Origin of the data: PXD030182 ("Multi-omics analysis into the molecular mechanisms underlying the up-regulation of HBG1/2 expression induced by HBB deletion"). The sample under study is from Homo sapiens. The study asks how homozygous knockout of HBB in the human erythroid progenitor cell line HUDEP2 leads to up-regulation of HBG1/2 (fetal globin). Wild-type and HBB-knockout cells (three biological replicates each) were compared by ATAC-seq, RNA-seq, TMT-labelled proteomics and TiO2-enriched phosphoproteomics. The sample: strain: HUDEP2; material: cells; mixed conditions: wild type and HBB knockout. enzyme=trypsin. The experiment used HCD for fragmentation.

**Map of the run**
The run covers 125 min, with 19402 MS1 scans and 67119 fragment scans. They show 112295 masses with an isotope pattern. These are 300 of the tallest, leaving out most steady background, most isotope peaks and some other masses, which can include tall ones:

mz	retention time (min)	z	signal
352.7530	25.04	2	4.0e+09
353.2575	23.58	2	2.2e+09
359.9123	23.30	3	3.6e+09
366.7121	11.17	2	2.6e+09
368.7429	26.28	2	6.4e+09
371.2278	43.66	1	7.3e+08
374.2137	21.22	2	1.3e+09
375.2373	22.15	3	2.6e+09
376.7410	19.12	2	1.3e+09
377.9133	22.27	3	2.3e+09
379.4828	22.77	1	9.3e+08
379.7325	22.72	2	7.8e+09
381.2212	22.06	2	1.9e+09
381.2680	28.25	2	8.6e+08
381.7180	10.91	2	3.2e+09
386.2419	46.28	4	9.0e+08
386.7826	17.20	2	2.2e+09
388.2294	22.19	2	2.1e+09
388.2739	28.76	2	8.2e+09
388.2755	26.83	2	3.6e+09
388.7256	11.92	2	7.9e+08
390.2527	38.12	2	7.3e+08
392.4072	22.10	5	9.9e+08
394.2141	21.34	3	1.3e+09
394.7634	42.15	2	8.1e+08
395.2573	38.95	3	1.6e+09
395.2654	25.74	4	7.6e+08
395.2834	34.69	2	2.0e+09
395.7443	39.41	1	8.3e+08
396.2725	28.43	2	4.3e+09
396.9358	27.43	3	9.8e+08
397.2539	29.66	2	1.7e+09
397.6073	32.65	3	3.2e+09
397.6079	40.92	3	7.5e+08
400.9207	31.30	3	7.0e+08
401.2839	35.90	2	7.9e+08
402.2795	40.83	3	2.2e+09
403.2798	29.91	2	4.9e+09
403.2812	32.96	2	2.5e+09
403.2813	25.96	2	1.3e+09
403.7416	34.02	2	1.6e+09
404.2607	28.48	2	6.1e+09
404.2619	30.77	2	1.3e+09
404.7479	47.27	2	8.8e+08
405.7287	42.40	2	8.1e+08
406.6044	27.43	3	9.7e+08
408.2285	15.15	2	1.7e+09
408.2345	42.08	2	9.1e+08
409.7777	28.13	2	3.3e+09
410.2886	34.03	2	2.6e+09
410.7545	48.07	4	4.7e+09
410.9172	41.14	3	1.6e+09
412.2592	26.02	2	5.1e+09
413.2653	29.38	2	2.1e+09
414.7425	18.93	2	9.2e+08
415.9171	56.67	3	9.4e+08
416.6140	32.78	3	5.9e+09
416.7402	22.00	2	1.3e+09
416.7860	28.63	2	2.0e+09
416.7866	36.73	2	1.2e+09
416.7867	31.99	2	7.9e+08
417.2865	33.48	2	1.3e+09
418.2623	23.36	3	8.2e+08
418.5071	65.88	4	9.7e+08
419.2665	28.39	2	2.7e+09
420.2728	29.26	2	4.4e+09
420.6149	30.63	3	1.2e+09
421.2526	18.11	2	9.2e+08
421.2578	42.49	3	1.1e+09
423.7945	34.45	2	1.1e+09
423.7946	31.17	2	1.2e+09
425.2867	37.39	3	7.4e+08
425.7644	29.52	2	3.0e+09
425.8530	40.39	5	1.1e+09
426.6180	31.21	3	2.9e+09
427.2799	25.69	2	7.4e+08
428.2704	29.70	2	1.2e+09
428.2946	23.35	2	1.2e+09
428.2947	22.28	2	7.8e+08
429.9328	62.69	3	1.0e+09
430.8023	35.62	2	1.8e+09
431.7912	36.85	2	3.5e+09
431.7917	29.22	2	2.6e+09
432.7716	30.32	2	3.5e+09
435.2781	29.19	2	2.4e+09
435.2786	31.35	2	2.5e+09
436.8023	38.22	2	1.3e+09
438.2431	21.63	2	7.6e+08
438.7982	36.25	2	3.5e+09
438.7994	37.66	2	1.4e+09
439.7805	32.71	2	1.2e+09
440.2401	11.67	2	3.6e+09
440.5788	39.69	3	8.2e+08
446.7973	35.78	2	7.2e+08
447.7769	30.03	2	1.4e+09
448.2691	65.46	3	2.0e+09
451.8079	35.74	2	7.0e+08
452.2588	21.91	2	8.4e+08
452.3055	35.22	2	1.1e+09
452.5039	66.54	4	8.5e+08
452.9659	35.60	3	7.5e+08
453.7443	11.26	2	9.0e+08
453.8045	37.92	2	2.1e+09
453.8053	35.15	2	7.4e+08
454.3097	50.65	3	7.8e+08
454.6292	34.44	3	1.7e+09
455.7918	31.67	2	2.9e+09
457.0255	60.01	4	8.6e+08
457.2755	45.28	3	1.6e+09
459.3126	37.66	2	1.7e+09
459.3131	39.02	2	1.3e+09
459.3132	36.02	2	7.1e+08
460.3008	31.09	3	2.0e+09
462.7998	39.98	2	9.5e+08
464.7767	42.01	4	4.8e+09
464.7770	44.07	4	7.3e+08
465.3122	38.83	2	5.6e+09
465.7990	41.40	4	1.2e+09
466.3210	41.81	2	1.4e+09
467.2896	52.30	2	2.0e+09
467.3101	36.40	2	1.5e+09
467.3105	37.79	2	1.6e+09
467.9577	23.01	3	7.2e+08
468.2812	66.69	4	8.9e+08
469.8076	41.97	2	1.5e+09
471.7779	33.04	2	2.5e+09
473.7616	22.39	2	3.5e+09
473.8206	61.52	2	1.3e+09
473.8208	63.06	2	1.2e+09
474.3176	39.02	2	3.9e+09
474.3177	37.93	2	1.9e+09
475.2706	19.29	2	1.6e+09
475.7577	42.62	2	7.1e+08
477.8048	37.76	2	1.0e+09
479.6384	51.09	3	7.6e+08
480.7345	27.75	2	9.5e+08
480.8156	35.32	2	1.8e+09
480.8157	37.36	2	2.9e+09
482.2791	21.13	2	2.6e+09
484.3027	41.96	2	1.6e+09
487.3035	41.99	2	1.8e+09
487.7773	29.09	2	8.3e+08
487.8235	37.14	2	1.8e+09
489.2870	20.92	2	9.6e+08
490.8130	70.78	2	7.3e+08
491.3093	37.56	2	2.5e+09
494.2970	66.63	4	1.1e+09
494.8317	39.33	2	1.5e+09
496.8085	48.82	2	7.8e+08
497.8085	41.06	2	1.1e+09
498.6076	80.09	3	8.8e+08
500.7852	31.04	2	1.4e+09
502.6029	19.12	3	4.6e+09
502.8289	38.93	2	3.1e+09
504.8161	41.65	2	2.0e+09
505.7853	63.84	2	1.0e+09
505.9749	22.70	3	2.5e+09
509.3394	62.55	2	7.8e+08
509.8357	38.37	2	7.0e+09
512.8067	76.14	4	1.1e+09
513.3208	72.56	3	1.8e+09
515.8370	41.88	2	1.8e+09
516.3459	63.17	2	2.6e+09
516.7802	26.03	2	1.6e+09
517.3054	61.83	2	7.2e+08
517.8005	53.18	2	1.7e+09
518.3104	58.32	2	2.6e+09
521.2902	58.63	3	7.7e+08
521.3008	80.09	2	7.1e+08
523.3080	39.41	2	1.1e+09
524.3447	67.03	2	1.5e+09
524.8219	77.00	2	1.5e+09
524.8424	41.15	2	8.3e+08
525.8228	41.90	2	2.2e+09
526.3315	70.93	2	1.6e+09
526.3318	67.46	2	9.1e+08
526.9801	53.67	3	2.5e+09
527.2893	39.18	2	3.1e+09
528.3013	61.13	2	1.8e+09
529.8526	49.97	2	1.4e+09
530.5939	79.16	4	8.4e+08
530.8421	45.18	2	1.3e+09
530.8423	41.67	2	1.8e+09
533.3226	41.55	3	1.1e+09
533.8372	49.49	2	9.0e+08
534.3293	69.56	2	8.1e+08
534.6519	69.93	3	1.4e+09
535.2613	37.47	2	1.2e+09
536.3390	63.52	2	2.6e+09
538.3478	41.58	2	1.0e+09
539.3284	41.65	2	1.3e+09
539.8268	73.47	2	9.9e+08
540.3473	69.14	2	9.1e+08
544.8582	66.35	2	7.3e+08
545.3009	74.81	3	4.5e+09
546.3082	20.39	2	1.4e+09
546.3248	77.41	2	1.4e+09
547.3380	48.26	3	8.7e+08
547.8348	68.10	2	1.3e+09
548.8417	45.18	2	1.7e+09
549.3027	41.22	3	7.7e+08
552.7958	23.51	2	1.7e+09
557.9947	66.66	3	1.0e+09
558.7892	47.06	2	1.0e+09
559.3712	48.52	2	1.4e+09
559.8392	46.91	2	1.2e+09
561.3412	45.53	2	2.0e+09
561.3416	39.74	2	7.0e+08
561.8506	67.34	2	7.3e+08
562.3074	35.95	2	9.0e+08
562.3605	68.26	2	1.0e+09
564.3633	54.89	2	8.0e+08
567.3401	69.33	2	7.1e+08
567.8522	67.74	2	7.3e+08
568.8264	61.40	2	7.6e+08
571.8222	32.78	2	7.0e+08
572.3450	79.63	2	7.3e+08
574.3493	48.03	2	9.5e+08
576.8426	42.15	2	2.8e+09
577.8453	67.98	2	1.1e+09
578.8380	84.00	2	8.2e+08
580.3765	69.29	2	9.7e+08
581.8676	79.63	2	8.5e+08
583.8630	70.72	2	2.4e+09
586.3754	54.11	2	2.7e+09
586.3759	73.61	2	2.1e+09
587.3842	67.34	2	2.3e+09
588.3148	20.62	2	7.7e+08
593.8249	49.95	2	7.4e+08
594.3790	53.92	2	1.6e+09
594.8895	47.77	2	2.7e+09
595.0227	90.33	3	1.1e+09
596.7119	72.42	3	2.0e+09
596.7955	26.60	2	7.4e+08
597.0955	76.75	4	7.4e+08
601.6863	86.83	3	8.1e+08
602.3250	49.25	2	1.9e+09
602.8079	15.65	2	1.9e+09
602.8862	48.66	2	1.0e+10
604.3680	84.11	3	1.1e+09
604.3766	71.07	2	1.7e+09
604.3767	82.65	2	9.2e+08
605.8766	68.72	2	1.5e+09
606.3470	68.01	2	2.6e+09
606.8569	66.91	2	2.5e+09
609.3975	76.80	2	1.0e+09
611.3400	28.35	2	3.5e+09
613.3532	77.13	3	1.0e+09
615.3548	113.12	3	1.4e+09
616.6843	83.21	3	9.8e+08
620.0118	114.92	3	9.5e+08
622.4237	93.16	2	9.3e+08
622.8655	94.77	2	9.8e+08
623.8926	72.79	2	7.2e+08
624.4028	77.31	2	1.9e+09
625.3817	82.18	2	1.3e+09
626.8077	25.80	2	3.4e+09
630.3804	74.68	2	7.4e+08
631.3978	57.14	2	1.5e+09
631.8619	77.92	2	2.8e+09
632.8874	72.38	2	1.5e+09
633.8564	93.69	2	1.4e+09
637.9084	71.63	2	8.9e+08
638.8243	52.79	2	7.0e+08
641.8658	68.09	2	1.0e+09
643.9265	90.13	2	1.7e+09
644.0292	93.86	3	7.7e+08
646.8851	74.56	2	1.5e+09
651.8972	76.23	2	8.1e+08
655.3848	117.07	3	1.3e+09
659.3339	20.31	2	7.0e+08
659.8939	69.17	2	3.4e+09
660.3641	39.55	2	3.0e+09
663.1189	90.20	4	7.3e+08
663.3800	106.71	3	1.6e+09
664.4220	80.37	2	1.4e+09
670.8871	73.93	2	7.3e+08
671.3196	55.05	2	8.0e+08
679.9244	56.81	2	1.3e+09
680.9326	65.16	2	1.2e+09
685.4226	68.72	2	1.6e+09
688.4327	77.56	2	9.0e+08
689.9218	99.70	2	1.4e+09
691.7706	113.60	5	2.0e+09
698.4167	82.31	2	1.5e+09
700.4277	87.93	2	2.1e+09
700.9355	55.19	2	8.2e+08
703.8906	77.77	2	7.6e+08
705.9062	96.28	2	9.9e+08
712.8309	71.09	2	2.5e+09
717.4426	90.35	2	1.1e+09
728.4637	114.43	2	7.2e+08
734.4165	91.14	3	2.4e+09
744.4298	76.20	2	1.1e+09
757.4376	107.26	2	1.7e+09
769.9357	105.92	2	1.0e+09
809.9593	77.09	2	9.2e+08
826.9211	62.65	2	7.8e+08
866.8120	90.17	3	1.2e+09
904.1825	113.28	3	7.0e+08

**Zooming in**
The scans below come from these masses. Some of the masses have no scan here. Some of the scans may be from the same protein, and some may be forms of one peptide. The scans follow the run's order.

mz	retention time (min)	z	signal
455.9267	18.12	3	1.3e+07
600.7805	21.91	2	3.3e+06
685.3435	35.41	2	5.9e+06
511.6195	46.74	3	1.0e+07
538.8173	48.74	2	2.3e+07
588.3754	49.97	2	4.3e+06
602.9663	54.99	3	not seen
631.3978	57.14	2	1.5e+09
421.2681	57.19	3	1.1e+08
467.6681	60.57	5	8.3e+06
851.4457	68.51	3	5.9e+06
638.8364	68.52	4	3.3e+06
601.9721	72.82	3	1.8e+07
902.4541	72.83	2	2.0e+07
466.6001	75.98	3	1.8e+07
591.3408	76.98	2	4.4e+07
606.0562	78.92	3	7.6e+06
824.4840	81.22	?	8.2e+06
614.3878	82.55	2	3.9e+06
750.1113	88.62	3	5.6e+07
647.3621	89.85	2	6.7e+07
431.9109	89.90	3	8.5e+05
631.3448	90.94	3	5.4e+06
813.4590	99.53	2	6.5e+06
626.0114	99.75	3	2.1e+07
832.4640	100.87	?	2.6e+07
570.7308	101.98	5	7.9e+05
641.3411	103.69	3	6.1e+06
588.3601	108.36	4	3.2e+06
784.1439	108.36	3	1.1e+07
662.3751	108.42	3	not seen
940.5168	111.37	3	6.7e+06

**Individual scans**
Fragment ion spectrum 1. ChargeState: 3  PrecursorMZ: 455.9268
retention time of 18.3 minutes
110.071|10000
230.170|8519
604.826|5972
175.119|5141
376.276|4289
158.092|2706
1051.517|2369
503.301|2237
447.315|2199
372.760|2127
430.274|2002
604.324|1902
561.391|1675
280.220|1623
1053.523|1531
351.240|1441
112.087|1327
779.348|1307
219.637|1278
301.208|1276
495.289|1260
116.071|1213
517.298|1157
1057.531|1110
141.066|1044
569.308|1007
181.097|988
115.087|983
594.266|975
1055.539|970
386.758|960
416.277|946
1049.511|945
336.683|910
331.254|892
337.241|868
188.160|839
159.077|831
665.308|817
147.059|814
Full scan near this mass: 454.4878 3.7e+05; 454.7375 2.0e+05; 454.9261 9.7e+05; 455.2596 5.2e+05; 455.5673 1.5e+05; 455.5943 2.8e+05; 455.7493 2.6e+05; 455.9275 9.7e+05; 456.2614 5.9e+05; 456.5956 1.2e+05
Ion assignments: 175.119 y1 +R, 594.266 y5, 665.308 y6 +A, 779.348 y7 +N, 351.240 b2²⁺ +[+229.1629]-K[+229.1629]N, 386.758 b3²⁺ +A, 430.274 b4²⁺ +S, 517.298 b5²⁺ +C[+71.0371], 158.092 y1-NH3, 112.087 imm(R-NH3), 230.170 tag ion
Call: [+229.1629]-K[+229.1629]NASC[+71.0371]GTR
Match probability: 90%
Next best: n/a

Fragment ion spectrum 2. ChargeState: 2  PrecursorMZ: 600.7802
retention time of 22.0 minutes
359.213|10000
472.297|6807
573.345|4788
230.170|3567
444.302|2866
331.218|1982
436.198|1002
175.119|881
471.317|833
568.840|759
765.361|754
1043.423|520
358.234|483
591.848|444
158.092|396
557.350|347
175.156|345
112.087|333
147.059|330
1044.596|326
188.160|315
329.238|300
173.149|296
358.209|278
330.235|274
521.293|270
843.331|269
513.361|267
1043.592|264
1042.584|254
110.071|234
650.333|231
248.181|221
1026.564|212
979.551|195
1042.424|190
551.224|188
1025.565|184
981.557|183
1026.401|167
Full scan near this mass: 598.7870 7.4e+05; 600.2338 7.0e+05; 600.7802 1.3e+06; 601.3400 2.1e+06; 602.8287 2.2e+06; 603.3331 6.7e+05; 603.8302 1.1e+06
Ion assignments: 175.119 y1 +R, 436.198 y3 +SC[+71.0371], 551.224 y4 +D, 843.331 y6 +YE, 521.293 b2 +[+229.1629]-QY, 650.333 b3 +E, 765.361 b4 +D, 158.092 y1-NH3, 330.235 a1, 112.087 imm(R-NH3), 230.170 tag ion
Call: [+229.1629]-QYEDSC[+71.0371]R
Match probability: 90%
Next best: n/a

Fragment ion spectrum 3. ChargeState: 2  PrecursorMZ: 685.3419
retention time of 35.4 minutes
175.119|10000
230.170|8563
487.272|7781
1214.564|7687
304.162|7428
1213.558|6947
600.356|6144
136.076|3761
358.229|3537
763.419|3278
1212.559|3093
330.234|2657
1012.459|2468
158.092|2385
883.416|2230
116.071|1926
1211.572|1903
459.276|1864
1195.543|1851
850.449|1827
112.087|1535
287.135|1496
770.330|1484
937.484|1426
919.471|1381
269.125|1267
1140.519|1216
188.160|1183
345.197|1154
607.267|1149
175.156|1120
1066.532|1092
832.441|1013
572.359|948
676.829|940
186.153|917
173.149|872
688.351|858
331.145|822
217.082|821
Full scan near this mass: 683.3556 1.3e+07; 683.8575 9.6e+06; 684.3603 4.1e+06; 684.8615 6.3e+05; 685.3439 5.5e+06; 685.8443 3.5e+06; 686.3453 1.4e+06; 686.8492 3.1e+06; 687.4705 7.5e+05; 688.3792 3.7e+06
Ion assignments: 175.119 y1 +R, 304.162 y2 +E, 607.267 y5 +SSE, 770.330 y6 +Y, 883.416 y7 +I, 1012.459 y8 +E, 358.229 b1 +(+229.16)-Q, 487.272 b2 +E, 600.356 b3 +I, 763.419 b4 +Y, 850.449 b5 +S, 937.484 b6 +S, 1066.532 b7 +E, 158.092 y1-NH3, 287.135 y2-NH3, 832.441 b5-H2O, 919.471 b6-H2O, 330.234 a1, 459.276 a2, 572.359 a3, 676.829 p-NH3²⁺, 217.082 int SE, 112.087 imm(R-NH3), 136.076 imm(Y), 230.170 tag ion
Call: (+229.16)-QEIYSSEER
Match probability: 99%
Next best: n/a

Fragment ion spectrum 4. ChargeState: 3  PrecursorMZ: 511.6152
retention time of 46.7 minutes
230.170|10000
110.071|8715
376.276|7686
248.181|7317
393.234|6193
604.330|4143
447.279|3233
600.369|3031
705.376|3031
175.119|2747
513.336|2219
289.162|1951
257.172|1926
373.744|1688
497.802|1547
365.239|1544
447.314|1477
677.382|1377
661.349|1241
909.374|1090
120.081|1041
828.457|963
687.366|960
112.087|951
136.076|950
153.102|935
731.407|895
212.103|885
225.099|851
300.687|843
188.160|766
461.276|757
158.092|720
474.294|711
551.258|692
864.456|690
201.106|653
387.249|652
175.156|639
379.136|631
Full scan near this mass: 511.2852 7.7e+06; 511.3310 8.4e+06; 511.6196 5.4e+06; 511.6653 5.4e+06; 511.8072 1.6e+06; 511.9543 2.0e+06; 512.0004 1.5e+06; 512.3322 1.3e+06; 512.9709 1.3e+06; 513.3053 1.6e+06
Ion assignments: 376.276 y1 +K(+229.16), 513.336 y2 +H, 257.172 y2²⁺, 600.369 y3 +S, 300.687 y3²⁺, 731.407 y4 +M, 828.457 y5 +P, 393.234 b1 +(+229.16)-Y, 604.330 b3 +PN, 705.376 b4 +T, 687.366 b4-H2O, 365.239 a1, 677.382 a4, 212.103 int PN, 225.099 int SH, 110.071 imm(H), 136.076 imm(Y), 230.170 tag ion
Call: (+229.16)-YPNTPMSHK(+229.16)
Match probability: 99%
Next best: n/a

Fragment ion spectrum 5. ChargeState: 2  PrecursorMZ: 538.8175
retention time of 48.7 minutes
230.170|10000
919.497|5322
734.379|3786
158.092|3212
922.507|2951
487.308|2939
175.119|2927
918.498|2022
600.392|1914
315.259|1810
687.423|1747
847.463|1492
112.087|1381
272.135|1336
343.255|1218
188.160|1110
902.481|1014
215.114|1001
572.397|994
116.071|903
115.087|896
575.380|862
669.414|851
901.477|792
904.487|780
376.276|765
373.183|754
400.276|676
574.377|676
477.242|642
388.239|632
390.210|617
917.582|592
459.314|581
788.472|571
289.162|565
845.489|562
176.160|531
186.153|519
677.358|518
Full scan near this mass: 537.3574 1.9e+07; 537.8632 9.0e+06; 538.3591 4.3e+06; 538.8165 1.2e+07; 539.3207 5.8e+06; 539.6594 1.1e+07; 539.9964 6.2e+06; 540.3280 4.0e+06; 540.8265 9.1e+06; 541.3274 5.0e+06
Ion assignments: 175.119 y1 +R, 289.162 y3 +GG, 390.210 y4 +T, 477.242 y5 +S, 677.358 y7 +SL, 734.379 y8 +G, 343.255 b1 +(+229.16)-I, 400.276 b2 +G, 487.308 b3 +S, 600.392 b4 +L, 687.423 b5 +S, 788.472 b6 +T, 845.489 b7 +G, 158.092 y1-NH3, 215.114 y2-NH3, 272.135 y3-NH3, 373.183 y4-NH3, 669.414 b5-H2O, 315.259 a1, 459.314 a3, 572.397 a4, 112.087 imm(R-NH3), 230.170 tag ion
Call: (+229.16)-IGSLSTGGR
Match probability: 99%
Next best: n/a

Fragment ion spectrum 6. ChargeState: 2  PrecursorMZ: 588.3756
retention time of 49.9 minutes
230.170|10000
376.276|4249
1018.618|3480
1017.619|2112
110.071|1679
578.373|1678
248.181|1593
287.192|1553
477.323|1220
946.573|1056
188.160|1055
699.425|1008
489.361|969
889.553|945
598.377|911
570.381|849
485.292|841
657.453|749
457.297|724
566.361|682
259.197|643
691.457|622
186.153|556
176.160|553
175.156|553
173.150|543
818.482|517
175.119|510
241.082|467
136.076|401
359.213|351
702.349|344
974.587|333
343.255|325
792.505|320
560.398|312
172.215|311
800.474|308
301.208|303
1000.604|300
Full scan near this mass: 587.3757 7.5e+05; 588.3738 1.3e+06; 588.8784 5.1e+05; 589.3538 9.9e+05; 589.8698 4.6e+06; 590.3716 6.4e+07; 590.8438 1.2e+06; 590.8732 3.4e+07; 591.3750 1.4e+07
Ion assignments: 376.276 y1 +K(+229.16), 477.323 y2 +T, 578.373 y3 +T, 691.457 y4 +L, 792.505 y5 +T, 889.553 y6 +P, 287.192 b1 +(+229.16)-G, 485.292 b3 +PT, 598.377 b4 +L, 699.425 b5 +T, 800.474 b6 +T, 259.197 a1, 457.297 a3, 570.381 a4, 230.170 tag ion
Call: (+229.16)-GPTLTTK(+229.16)
Match probability: 99%
Next best: n/a

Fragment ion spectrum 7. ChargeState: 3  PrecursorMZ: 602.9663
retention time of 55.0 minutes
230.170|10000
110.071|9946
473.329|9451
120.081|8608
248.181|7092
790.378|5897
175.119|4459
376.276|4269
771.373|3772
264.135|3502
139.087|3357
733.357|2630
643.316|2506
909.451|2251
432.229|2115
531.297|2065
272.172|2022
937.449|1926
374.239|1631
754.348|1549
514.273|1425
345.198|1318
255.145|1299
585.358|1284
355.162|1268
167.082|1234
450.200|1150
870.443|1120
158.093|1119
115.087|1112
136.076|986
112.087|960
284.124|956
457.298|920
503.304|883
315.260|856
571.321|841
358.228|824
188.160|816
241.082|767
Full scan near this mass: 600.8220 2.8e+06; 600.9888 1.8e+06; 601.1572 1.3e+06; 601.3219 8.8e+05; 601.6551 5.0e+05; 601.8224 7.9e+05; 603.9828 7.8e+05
Ion assignments: 175.119 y1 +R, 272.172 y2 +P, 514.273 y4 +NQ, 643.316 y5 +E, 771.373 y6 +Q, 870.443 y7 +V, 345.198 b1 +(+229.16)-D, 432.229 b2 +S, 531.297 b3 +V, 733.357 b5 +SD, 790.378 b6 +G, 937.449 b7 +F, 158.093 y1-NH3, 255.145 y2-NH3, 754.348 y6-NH3, 503.304 a3, 909.451 a7, 112.087 imm(R-NH3), 120.081 imm(F), 230.170 tag ion
Call: (+229.16)-DSVSDGFVQENQPR
Match probability: 99%
Next best: n/a

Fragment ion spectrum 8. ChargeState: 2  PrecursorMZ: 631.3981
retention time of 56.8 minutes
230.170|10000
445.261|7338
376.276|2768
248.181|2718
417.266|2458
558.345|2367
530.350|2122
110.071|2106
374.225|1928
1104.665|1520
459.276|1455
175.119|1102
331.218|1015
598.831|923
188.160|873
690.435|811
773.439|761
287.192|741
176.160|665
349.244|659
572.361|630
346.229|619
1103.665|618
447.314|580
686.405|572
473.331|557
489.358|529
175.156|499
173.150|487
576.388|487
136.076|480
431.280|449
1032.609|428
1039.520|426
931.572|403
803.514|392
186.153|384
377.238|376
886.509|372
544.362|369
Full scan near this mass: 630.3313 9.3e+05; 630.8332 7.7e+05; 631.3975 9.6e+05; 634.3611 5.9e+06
Ion assignments: 376.276 y1 +K(+229.16), 489.358 y2 +L, 576.388 y3 +S, 690.435 y4 +N, 803.514 y5 +I, 931.572 y6 +Q, 331.218 b1 +(+229.16)-T, 459.276 b2 +Q, 572.361 b3 +I, 686.405 b4 +N, 773.439 b5 +S, 886.509 b6 +L, 431.280 a2, 544.362 a3, 230.170 tag ion
Call: (+229.16)-TQINSLK(+229.16)
Match probability: 99%
Next best: n/a

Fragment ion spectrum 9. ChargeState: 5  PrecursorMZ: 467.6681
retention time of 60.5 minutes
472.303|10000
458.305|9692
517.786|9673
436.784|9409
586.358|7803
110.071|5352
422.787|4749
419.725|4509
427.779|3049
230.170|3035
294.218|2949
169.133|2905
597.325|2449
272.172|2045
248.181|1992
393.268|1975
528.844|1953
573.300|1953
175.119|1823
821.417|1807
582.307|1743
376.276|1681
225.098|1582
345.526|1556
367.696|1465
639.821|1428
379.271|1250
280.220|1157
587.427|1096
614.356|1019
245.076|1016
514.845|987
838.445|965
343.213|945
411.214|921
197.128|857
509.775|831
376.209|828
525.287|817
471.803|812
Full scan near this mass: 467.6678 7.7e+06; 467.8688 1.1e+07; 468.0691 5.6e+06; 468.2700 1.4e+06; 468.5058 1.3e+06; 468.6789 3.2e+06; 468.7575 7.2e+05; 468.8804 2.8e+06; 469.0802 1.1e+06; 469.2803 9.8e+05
Ion assignments: 175.119 y1 +R, 272.172 y2 +P, 614.356 y4 +WR, 376.209 y5²⁺ +H, 838.445 y6 +S, 419.725 y6²⁺, 517.786 y8²⁺ +PV, 345.526 y8³⁺, 582.307 y9²⁺ +E, 639.821 y10²⁺ +D, 587.427 b1 +(+229.16)-K(+229.16), 294.218 b1²⁺, 393.268 b3²⁺ +PT, 436.784 b4²⁺ +S, 472.303 b5²⁺ +A, 528.844 b6²⁺ +L, 586.358 b7²⁺ +D, 597.325 y4-NH3, 367.696 y5-NH3²⁺, 821.417 y6-NH3, 411.214 y6-NH3²⁺, 573.300 y9-H2O²⁺, 427.779 b4-H2O²⁺, 169.133 int PV-CO, 197.128 int PV, 225.098 int SH, 245.076 int DE, 110.071 imm(H), 230.170 tag ion
Call: (+229.16)-K(+229.16)PTSALDEPVSHWRPR
Match probability: 99%
Next best: n/a

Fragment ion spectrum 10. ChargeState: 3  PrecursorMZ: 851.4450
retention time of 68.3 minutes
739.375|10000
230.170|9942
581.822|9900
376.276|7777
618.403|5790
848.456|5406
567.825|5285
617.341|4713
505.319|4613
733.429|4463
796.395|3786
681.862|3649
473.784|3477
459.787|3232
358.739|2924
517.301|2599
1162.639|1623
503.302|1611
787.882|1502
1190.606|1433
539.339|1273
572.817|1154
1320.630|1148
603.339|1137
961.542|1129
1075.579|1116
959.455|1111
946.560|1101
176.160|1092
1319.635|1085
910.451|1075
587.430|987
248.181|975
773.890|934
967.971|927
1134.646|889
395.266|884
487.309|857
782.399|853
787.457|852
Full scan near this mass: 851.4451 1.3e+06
Ion assignments: 376.276 y1 +K(+229.16), 505.319 y2 +E, 618.403 y3 +L, 733.429 y4 +D, 848.456 y5 +D, 961.542 y6 +L, 1075.579 y7 +N, 1190.606 y8 +D, 587.430 b1 +(+229.16)-K(+229.16), 358.739 b2²⁺ +E, 946.560 b4 +TE, 473.784 b4²⁺, 517.301 b5²⁺ +S, 1162.639 b6 +E, 581.822 b6²⁺, 617.341 b7²⁺ +A, 681.862 b8²⁺ +E, 739.375 b9²⁺ +D, 796.395 b10²⁺ +N, 910.451 b12²⁺ +LD, 967.971 b13²⁺ +D, 487.309 y2-H2O, 572.817 b6-H2O²⁺, 787.882 b10-NH3²⁺, 959.455 b13-NH3²⁺, 1134.646 a6, 230.170 tag ion
Call: (+229.16)-K(+229.16)ETESEAEDNLDDLEK(+229.16)
Match probability: 99%
Next best: n/a

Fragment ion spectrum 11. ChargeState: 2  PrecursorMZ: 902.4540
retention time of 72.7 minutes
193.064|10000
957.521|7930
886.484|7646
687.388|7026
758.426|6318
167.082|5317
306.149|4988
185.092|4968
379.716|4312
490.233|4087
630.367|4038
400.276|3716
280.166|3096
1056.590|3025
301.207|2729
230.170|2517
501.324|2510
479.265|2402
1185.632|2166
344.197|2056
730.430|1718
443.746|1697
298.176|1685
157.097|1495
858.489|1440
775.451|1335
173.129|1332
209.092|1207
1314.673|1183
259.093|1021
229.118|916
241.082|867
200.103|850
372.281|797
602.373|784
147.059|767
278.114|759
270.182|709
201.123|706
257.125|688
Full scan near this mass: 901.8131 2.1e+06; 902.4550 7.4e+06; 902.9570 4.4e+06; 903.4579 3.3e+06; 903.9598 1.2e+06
Ion assignments: 193.064 y1 +C[+71.0371], 306.149 y2 +I, 490.233 y4 +PS, 301.207 b1 +[+229.1629]-A, 400.276 b2 +V, 501.324 b3 +T, 630.367 b4 +E, 687.388 b5 +G, 758.426 b6 +A, 886.484 b7 +Q, 957.521 b8 +A, 1056.590 b9 +V, 1185.632 b10 +E, 1314.673 b11 +E, 372.281 a2, 602.373 a4, 730.430 a6, 858.489 a7, 157.097 int PS-CO, 167.082 int PS-H2O, 173.129 int VT-CO, 185.092 int PS, 200.103 int AQ, 201.123 int VT, 229.118 int VE, 241.082 int EE-H2O, 257.125 int GAQ, 259.093 int EE, 280.166 int PSI-H2O, 298.176 int PSI, 230.170 tag ion
Call: [+229.1629]-AVTEGAQAVEEPSIC[+71.0371]
Match probability: 90%
Next best: n/a

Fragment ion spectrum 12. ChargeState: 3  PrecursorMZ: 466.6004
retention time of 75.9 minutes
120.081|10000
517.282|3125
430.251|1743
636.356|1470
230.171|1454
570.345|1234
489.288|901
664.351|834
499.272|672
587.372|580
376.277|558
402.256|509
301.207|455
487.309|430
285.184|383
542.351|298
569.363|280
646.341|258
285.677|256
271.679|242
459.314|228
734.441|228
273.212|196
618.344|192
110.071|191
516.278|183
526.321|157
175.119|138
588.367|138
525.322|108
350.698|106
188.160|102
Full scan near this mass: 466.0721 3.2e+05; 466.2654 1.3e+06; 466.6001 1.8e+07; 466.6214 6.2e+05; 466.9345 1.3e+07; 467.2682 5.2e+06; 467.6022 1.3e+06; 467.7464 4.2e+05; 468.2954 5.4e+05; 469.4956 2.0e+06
Ion assignments: none made
Call: no reliable match

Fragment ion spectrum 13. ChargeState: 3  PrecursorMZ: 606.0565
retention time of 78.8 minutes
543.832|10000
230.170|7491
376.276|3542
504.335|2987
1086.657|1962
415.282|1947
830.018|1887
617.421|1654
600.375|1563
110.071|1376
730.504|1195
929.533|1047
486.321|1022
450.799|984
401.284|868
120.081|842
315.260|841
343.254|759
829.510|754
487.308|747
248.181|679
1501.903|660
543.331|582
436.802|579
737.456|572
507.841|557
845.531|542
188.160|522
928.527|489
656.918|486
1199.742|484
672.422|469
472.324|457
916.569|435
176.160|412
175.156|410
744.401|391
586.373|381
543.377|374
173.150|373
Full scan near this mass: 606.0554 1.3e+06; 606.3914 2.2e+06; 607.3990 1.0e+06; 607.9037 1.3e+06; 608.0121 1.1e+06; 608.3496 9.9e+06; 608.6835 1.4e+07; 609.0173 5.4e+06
Ion assignments: 376.276 y1 +K(+229.16), 504.335 y2 +Q, 617.421 y3 +I, 730.504 y4 +I, 845.531 y5 +D, 916.569 y6 +A, 737.456 y9²⁺ +K(+229.16)EA, 343.254 b1 +(+229.16)-I, 415.282 b3²⁺ +K(+229.16)E, 450.799 b4²⁺ +A, 486.321 b5²⁺ +A, 1086.657 b6 +D, 543.832 b6²⁺, 1199.742 b7 +I, 600.375 b7²⁺, 656.918 b8²⁺ +I, 487.308 y2-NH3, 315.260 a1, 230.170 tag ion
Call: (+229.16)-IK(+229.16)EAADIIQK(+229.16)
Match probability: 99%
Next best: n/a

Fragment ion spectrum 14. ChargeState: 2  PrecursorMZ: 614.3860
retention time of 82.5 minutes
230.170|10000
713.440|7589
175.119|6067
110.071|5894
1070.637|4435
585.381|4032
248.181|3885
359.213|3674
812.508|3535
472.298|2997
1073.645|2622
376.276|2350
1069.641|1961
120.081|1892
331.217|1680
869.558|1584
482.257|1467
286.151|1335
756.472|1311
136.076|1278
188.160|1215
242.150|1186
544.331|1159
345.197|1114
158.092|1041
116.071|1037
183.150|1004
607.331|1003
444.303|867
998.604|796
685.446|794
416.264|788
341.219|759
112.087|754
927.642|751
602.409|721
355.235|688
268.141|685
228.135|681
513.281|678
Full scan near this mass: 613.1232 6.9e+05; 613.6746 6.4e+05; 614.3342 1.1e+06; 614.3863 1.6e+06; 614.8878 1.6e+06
Ion assignments: 175.119 y1 +R, 416.264 y3 +IQ, 756.472 y6 +LQV, 869.558 y7 +I, 359.213 b1 +(+229.16)-E, 472.298 b2 +I, 585.381 b3 +L, 713.440 b4 +Q, 812.508 b5 +V, 158.092 y1-NH3, 286.151 y2-NH3, 331.217 a1, 444.303 a2, 685.446 a4, 228.135 int QV, 242.150 int LQ, 341.219 int LQV, 355.235 int ILQ, 112.087 imm(R-NH3), 230.170 tag ion
Call: (+229.16)-EILQVIQR
Match probability: 99%
Next best: n/a

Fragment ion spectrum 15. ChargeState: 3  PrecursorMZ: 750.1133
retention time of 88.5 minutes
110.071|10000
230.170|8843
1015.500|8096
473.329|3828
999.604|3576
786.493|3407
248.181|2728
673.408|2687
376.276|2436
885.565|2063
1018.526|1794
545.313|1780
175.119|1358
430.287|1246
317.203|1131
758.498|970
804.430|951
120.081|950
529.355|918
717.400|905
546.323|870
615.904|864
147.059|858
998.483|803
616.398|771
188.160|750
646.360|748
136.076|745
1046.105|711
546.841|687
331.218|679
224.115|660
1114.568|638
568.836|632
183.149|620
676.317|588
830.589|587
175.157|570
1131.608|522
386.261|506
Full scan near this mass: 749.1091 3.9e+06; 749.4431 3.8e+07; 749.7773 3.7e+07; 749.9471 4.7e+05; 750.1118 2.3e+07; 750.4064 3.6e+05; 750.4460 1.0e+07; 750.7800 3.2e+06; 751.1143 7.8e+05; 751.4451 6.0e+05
Ion assignments: 376.276 y1 +K[+229.1629], 473.329 y2 +P, 830.589 y3 +K[+229.1629], 615.904 y6²⁺ +LC[+71.0371]I, 317.203 b1 +[+229.1629]-S, 430.287 b2 +L, 545.313 b3 +D, 646.360 b4 +T, 717.400 b5 +A, 804.430 b6 +S, 1018.526 b8 +VD, 1131.608 b9 +L, 230.170 tag ion
Call: [+229.1629]-SLDTASVDLC[+71.0371]IK[+229.1629]PK[+229.1629]
Match probability: 90%
Next best: n/a
Probable second peptide in the scan: (+229.16)-TVVSGLVNHVPLEQMQNR/3 at m/z 750.75, with 175.119 y1, 529.355 b3, 673.408 b5, 676.317 y5, 786.493 b6, 885.565 b7, 999.604 b8, 1015.500 y8, 1114.568 y9

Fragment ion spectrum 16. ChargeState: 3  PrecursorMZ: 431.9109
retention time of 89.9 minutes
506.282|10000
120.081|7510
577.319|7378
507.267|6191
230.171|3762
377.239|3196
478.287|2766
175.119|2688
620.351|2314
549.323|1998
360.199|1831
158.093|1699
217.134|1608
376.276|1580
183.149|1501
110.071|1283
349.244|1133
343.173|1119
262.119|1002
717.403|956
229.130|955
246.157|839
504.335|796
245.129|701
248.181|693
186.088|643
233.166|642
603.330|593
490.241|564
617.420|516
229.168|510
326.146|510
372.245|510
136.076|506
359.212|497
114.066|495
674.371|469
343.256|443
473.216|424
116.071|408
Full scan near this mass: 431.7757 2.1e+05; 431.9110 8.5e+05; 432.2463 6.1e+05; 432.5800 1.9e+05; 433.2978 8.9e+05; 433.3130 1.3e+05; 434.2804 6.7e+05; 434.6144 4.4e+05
Ion assignments: 175.119 y1 +R, 246.157 y2 +A, 360.199 y3 +N, 507.267 y4 +F, 620.351 y5 +L, 717.403 y6 +P, 377.239 b1 +(+229.16)-F, 506.282 b2 +E, 577.319 b3 +A, 674.371 b4 +P, 158.093 y1-NH3, 229.130 y2-NH3, 343.173 y3-NH3, 490.241 y4-NH3, 603.330 y5-NH3, 349.244 a1, 478.287 a2, 549.323 a3, 186.088 int NA, 262.119 int FN, 120.081 imm(F), 230.171 tag ion
Call: (+229.16)-FEAPLFNAR
Match probability: 99%
Next best: n/a

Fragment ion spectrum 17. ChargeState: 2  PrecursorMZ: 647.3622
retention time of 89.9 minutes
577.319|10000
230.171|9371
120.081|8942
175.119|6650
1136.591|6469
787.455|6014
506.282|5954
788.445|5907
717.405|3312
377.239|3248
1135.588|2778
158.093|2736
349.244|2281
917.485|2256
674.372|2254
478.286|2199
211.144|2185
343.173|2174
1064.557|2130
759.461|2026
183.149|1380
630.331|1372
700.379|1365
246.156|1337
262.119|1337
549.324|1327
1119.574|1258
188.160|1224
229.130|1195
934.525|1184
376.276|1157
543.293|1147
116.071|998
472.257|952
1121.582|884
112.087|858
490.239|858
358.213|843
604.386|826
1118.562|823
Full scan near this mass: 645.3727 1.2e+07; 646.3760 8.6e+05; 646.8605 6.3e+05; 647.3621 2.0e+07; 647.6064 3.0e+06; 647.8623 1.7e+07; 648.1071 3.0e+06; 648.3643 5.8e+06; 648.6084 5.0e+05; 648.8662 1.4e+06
Same neutral mass as scan 16, at another charge and at about the same time. The peaks in common include scan 16's b1, b2, b3, b4, y1, y2 and y6.
Ion assignments: 175.119 y1 +R, 246.156 y2 +A, 717.405 y6, 788.445 y7 +A, 917.485 y8 +E, 377.239 b1 +(+229.16)-F, 506.282 b2 +E, 577.319 b3 +A, 674.372 b4 +P, 787.455 b5 +L, 934.525 b6 +F, 158.093 y1-NH3, 229.130 y2-NH3, 343.173 y3-NH3, 490.239 y4-NH3, 700.379 y6-NH3, 349.244 a1, 478.286 a2, 549.324 a3, 759.461 a5, 183.149 int PL-CO, 211.144 int PL, 262.119 int FN, 358.213 int PLF, 472.257 int PLFN, 543.293 int PLFNA, 112.087 imm(R-NH3), 120.081 imm(F), 230.171 tag ion
Call: (+229.16)-FEAPLFNAR
Match probability: 99%
Next best: n/a

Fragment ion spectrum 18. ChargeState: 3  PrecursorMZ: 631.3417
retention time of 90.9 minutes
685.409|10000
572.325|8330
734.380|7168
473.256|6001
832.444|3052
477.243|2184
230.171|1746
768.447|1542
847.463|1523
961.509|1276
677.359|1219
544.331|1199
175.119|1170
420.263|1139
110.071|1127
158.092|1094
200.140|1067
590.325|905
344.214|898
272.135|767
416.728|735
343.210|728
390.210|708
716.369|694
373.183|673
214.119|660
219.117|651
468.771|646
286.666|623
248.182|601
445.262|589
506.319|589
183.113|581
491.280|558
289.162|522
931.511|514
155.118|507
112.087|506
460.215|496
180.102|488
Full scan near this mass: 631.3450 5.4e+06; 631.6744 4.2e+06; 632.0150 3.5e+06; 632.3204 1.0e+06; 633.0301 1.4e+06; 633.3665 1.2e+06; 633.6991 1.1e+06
Relative to scan 5, this peptide measures about 815.38 Da heavier. The peaks in common include that scan's y1, y3, y4, y5, y7 and y8.
Ion assignments: 175.119 y1 +R, 289.162 y3 +GG, 390.210 y4 +T, 477.243 y5 +S, 590.325 y6 +L, 677.359 y7 +S, 734.380 y8 +G, 847.463 y9 +I, 961.509 y10 +N, 344.214 b1 +(+229.16)-N, 473.256 b2 +E, 572.325 b3 +V, 685.409 b4 +L, 832.444 b5 +M(+15.99), 931.511 b6 +V, 158.092 y1-NH3, 272.135 y3-NH3, 373.183 y4-NH3, 460.215 y5-NH3, 716.369 y8-H2O, 768.447 b5-CH4SO, 445.262 a2, 544.331 a3, 214.119 int VN, 112.087 imm(R-NH3), 230.171 tag ion
Call: (+229.16)-NEVLM(+15.99)VNIGSLSTGGR
Match probability: 99%
Next best: n/a

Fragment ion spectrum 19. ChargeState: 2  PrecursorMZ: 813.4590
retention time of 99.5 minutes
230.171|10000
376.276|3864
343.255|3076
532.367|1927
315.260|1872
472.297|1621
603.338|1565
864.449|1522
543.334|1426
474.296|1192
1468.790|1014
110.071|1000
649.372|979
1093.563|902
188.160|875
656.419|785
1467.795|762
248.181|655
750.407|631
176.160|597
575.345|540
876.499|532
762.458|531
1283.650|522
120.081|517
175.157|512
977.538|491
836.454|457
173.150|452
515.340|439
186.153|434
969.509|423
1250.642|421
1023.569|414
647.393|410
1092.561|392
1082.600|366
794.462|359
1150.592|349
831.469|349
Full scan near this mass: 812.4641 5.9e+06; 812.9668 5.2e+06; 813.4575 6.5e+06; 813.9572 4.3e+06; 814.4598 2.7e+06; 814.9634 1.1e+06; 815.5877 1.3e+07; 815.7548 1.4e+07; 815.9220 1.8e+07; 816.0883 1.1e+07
Ion assignments: 376.276 y1 +K(+229.16), 649.372 y4 +GTD, 762.458 y5 +L, 876.499 y6 +N, 1023.569 y7 +F, 1283.650 y9 +ME, 343.255 b1 +(+229.16)-L, 474.296 b2 +M, 603.338 b3 +E, 750.407 b4 +F, 864.449 b5 +N, 977.538 b6 +L, 1250.642 b9 +GTD, 315.260 a1, 575.345 a3, 836.454 a5, 120.081 imm(F), 230.171 tag ion
Call: (+229.16)-LMEFNLGTDK(+229.16)
Match probability: 90%
Next best: n/a

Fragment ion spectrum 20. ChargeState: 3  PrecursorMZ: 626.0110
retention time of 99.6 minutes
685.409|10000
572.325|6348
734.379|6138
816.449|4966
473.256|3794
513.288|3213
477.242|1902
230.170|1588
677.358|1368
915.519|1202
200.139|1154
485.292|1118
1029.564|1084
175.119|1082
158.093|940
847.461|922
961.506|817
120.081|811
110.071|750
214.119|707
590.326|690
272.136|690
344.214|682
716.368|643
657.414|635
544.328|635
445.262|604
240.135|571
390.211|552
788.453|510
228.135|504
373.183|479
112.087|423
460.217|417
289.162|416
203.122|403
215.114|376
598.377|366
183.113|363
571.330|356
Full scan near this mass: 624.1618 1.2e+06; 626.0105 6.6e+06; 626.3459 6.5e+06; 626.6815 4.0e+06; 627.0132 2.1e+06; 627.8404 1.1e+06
Compared with scan 18, this peptide measures about 15.99 Da lighter. Recurring here: that scan's y3, y4, y5, y6, y7, y8, y9 and y10. Shifted by that mass: that scan's b5 to 816.449, b6 to 915.519.
Ion assignments: 175.119 y1 +R, 289.162 y3 +GG, 390.211 y4 +T, 477.242 y5 +S, 590.326 y6 +L, 677.358 y7 +S, 734.379 y8 +G, 847.461 y9 +I, 961.506 y10 +N, 344.214 b1 +(+229.16)-N, 473.256 b2 +E, 572.325 b3 +V, 685.409 b4 +L, 816.449 b5 +M, 915.519 b6 +V, 1029.564 b7 +N, 158.093 y1-NH3, 215.114 y2-NH3, 272.136 y3-NH3, 373.183 y4-NH3, 460.217 y5-NH3, 716.368 y8-H2O, 445.262 a2, 544.328 a3, 657.414 a4, 788.453 a5, 200.139 int NI-CO, 214.119 int VN, 228.135 int NI, 112.087 imm(R-NH3), 230.170 tag ion
Call: (+229.16)-NEVLMVNIGSLSTGGR
Match probability: 99%
Next best: n/a

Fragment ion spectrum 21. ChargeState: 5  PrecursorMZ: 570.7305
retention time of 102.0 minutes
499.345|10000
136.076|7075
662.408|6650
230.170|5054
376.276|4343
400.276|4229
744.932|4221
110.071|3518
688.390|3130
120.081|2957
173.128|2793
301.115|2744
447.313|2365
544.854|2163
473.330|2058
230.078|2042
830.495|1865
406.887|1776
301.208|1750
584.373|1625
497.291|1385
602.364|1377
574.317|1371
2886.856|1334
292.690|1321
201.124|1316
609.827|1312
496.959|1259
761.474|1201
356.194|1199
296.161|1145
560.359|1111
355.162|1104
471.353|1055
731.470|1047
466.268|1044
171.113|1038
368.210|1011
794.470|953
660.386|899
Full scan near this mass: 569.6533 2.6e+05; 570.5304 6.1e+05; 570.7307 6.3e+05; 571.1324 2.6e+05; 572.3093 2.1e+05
Ion assignments: 376.276 y1 +K(+229.16), 447.313 y2 +A, 584.373 y3 +H, 292.690 y3²⁺, 544.854 y5²⁺ +K(+229.16)F, 602.364 y6²⁺ +D, 688.390 y8²⁺ +GD, 744.932 y9²⁺ +L, 496.959 y9³⁺, 794.470 y10²⁺ +V, 301.208 b1 +(+229.16)-A, 400.276 b2 +V, 499.345 b3 +V, 662.408 b4 +Y, 761.474 b5 +V, 830.495 b6-H2O, 471.353 a3, 171.113 int AV, 173.128 int SL-CO, 201.124 int SL, 230.078 int DN, 301.115 int DNA, 110.071 imm(H), 120.081 imm(F), 136.076 imm(Y), 230.170 tag ion, 497.291 y9³⁺+i
Call: (+229.16)-AVVYVSLDNAVLGDDK(+229.16)FHAK(+229.16) at M+1
Match probability: 98%
Next best: n/a

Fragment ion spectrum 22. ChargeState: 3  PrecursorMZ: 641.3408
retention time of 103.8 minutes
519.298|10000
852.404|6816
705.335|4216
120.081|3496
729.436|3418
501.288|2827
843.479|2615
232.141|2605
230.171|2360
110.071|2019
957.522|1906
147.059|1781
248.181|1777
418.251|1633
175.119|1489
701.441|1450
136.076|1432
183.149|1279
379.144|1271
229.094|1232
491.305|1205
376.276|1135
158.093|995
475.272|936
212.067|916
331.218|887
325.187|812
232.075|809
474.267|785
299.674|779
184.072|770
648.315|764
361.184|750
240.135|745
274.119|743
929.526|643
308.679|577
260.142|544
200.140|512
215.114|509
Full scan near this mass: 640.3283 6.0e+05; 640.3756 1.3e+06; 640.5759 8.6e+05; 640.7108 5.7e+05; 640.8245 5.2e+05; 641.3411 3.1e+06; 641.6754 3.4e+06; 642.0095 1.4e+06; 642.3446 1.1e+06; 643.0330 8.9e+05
Ion assignments: 175.119 y1 +R, 232.141 y2 +G, 361.184 y3 +E, 474.267 y4 +I, 648.315 y5 +C[+71.0371], 705.335 y6 +G, 852.404 y7 +F, 331.218 b1 +[+229.1629]-T, 418.251 b2 +S, 519.298 b3 +T, 729.436 b5 +PI, 843.479 b6 +N, 957.522 b7 +N, 158.093 y1-NH3, 215.114 y2-NH3, 501.288 b3-H2O, 491.305 a3, 701.441 a5, 929.526 a7, 229.094 int NN, 232.075 int GC[+71.0371], 325.187 int PIN, 379.144 int FGC[+71.0371], 120.081 imm(F), 230.171 tag ion
Call: [+229.1629]-TSTPINNIFGC[+71.0371]IEGR
Match probability: 90%
Next best: n/a

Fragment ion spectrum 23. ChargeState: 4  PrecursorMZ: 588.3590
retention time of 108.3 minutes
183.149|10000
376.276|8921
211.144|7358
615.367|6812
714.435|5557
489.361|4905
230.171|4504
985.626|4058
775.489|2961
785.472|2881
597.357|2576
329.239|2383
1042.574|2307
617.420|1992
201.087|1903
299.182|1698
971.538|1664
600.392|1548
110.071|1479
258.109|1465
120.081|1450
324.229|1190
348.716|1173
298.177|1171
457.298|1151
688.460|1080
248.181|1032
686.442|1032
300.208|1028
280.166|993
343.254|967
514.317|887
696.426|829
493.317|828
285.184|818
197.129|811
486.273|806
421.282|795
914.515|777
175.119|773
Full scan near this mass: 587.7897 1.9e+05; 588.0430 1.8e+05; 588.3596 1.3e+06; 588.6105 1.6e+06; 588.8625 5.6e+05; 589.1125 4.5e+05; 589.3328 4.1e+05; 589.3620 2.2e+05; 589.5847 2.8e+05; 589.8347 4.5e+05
Ion assignments: 376.276 y1 +K(+229.16), 489.361 y2 +L, 617.420 y3 +Q, 688.460 y4 +A, 775.489 y5 +S, 985.626 y7 +PI, 493.317 y7²⁺, 329.239 b1 +(+229.16)-V, 457.298 b2 +Q, 514.317 b3 +G, 615.367 b4 +T, 714.435 b5 +V, 785.472 b6 +A, 914.515 b7 +E, 971.538 b8 +G, 1042.574 b9 +A, 600.392 y3-NH3, 597.357 b4-H2O, 696.426 b5-H2O, 686.442 a5, 183.149 int PI-CO, 201.087 int AE, 211.144 int PI, 258.109 int AEG, 280.166 int PIS-H2O, 298.177 int PIS, 324.229 int PII, 421.282 int PIIP, 230.171 tag ion
Call: (+229.16)-VQGTVAEGAPIIPISAQLK(+229.16)
Match probability: 99%
Next best: n/a

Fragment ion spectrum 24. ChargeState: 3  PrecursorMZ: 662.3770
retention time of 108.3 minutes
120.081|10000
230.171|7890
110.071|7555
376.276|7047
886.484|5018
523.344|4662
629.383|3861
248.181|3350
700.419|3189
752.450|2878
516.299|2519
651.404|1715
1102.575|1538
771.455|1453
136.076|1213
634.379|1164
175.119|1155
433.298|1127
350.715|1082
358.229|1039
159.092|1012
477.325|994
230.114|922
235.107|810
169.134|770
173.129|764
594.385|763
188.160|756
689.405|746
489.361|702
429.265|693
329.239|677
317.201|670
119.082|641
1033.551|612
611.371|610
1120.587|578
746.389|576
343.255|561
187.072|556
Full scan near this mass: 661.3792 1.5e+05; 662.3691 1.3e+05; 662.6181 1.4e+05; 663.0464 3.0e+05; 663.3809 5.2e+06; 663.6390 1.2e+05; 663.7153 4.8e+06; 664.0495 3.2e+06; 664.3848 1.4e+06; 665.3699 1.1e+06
Ion assignments: 376.276 y1 +K(+229.16), 523.344 y2 +F, 651.404 y3 +Q, 752.450 y4 +T, 358.229 b1 +(+229.16)-Q, 429.265 b2 +A, 516.299 b3 +S, 629.383 b4 +L, 700.419 b5 +A, 771.455 b6 +A, 886.484 b7 +D, 1033.551 b8 +F, 1120.587 b9 +S, 634.379 y3-NH3, 611.371 b4-H2O, 1102.575 b9-H2O, 187.072 int AD, 230.114 int TQ, 235.107 int FS, 120.081 imm(F), 230.171 tag ion
Call: (+229.16)-QASLAADFSITQFK(+229.16)
Match probability: 99%
Next best: n/a

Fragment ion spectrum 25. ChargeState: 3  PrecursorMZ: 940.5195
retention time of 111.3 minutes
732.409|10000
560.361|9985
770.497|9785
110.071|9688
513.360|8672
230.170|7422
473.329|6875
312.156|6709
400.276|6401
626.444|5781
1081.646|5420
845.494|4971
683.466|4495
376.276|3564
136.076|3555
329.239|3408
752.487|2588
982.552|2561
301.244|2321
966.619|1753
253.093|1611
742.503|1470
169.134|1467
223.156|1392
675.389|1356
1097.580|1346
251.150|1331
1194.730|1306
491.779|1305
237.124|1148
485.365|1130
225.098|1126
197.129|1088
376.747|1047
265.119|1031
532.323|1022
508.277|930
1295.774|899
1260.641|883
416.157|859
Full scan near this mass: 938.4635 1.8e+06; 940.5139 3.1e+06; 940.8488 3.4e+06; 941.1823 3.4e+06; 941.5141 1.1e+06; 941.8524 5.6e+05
Ion assignments: 376.276 y1 +K(+229.16), 473.329 y2 +P, 560.361 y3 +S, 675.389 y4 +D, 732.409 y5 +G, 845.494 y6 +L, 982.552 y7 +H, 491.779 y7²⁺, 1097.580 y8 +D, 1260.641 y9 +Y, 329.239 b1 +(+229.16)-V, 400.276 b2 +A, 513.360 b3 +L, 626.444 b4 +I, 683.466 b5 +G, 770.497 b6 +S, 966.619 b8 +PV, 1081.646 b9 +D, 1194.730 b10 +L, 1295.774 b11 +T, 752.487 b6-H2O, 301.244 a1, 485.365 a3, 742.503 a6, 169.134 int PV-CO, 197.129 int PV, 223.156 int HL-CO, 225.098 int DH-CO, 237.124 int TY-CO, 251.150 int HL, 253.093 int DH, 265.119 int TY, 312.156 int PVD, 416.157 int YDH, 110.071 imm(H), 136.076 imm(Y), 230.170 tag ion
Call: (+229.16)-VALIGSPVDLTYTYDHLGDSPK(+229.16)
Match probability: 90%
Next best: n/a

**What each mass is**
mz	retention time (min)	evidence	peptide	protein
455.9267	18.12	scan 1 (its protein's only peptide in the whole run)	[+229.1629]-K[+229.1629]NASC[+71.0371]GTR	SEC61B (rests on one peptide)
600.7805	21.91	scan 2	[+229.1629]-QYEDSC[+71.0371]R	ATP9A
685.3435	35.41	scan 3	(+229.16)-QEIYSSEER	TFR2
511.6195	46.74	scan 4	(+229.16)-YPNTPMSHK(+229.16)	ASXL2
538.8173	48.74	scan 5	(+229.16)-IGSLSTGGR	EIF2S3B (or a close relative)
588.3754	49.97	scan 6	(+229.16)-GPTLTTK(+229.16)	ATP9A
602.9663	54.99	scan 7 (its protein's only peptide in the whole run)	(+229.16)-DSVSDGFVQENQPR	NEK4 (rests on one peptide)
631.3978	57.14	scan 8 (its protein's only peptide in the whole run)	(+229.16)-TQINSLK(+229.16)	RBM48 (rests on one peptide)
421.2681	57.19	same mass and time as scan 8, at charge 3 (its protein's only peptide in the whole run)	(+229.16)-TQINSLK(+229.16)	RBM48 (rests on one peptide)
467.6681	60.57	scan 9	(+229.16)-K(+229.16)PTSALDEPVSHWRPR	CLPTM1L
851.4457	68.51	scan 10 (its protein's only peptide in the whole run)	(+229.16)-K(+229.16)ETESEAEDNLDDLEK(+229.16)	SRRM1 (rests on one peptide)
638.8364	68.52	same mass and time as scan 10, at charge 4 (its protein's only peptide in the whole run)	(+229.16)-K(+229.16)ETESEAEDNLDDLEK(+229.16)	SRRM1 (rests on one peptide)
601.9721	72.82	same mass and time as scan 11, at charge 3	[+229.1629]-AVTEGAQAVEEPSIC[+71.0371]	NDUFS1
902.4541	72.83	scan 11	[+229.1629]-AVTEGAQAVEEPSIC[+71.0371]	NDUFS1
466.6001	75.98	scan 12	unknown	-
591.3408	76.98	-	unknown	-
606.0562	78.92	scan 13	(+229.16)-IK(+229.16)EAADIIQK(+229.16)	EXOC5
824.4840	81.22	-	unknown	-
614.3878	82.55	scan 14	(+229.16)-EILQVIQR	ASXL2
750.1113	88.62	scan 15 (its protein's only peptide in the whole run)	[+229.1629]-SLDTASVDLC[+71.0371]IK[+229.1629]PK[+229.1629]	TMLHE (rests on one peptide)
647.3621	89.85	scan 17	(+229.16)-FEAPLFNAR	NDUFS1
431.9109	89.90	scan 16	(+229.16)-FEAPLFNAR	NDUFS1
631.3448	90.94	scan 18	(+229.16)-NEVLM(+15.99)VNIGSLSTGGR	EIF2S3B (or a close relative)
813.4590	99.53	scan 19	(+229.16)-LMEFNLGTDK(+229.16)	EXOC5
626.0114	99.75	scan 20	(+229.16)-NEVLMVNIGSLSTGGR	EIF2S3B (or a close relative)
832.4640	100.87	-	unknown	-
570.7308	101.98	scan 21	(+229.16)-AVVYVSLDNAVLGDDK(+229.16)FHAK(+229.16) at M+1	TFR2
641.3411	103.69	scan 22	[+229.1629]-TSTPINNIFGC[+71.0371]IEGR	TFR2
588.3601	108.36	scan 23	(+229.16)-VQGTVAEGAPIIPISAQLK(+229.16)	EIF2S3B (or a close relative)
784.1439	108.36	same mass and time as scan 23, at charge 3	(+229.16)-VQGTVAEGAPIIPISAQLK(+229.16)	EIF2S3B (or a close relative)
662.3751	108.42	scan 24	(+229.16)-QASLAADFSITQFK(+229.16)	ATP9A
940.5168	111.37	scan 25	(+229.16)-VALIGSPVDLTYTYDHLGDSPK(+229.16)	NDUFS1

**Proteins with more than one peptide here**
- Scans 2, 6 and 24: 3 peptides of Probable phospholipid-transporting ATPase IIA (ATP9A, O75110). These scans cover residues 441-447, 487-493 and 809-822 of its 1047 residues.
- Scans 3, 21 and 22: 3 peptides of Transferrin receptor protein 2 (TFR2, Q9UP52). These scans cover residues 406-420, 501-520 and 690-698 of its 801 residues.
- Scans 4 and 14: 2 peptides of Putative Polycomb group protein ASXL2 (ASXL2, Q76L83). These scans cover residues 24-40 of its 1435 residues.
- Scans 5, 18, 20 and 23: 3 peptides of Eukaryotic translation initiation factor 2 subunit 3B (EIF2S3B, Q2VIR3). These scans cover residues 211-229 and 401-416 of its 472 residues. Each could also come from a close relative.
- Scans 11, 16, 17 and 25: 3 peptides of NADH-ubiquinone oxidoreductase 75 kDa subunit, mitochondrial (NDUFS1, P28331). These scans cover residues 409-417, 429-450 and 713-727 of its 727 residues.
- Scans 13 and 19: 2 peptides of Exocyst complex component 5 (EXOC5, O00471). These scans cover residues 156-165 and 321-330 of its 708 residues.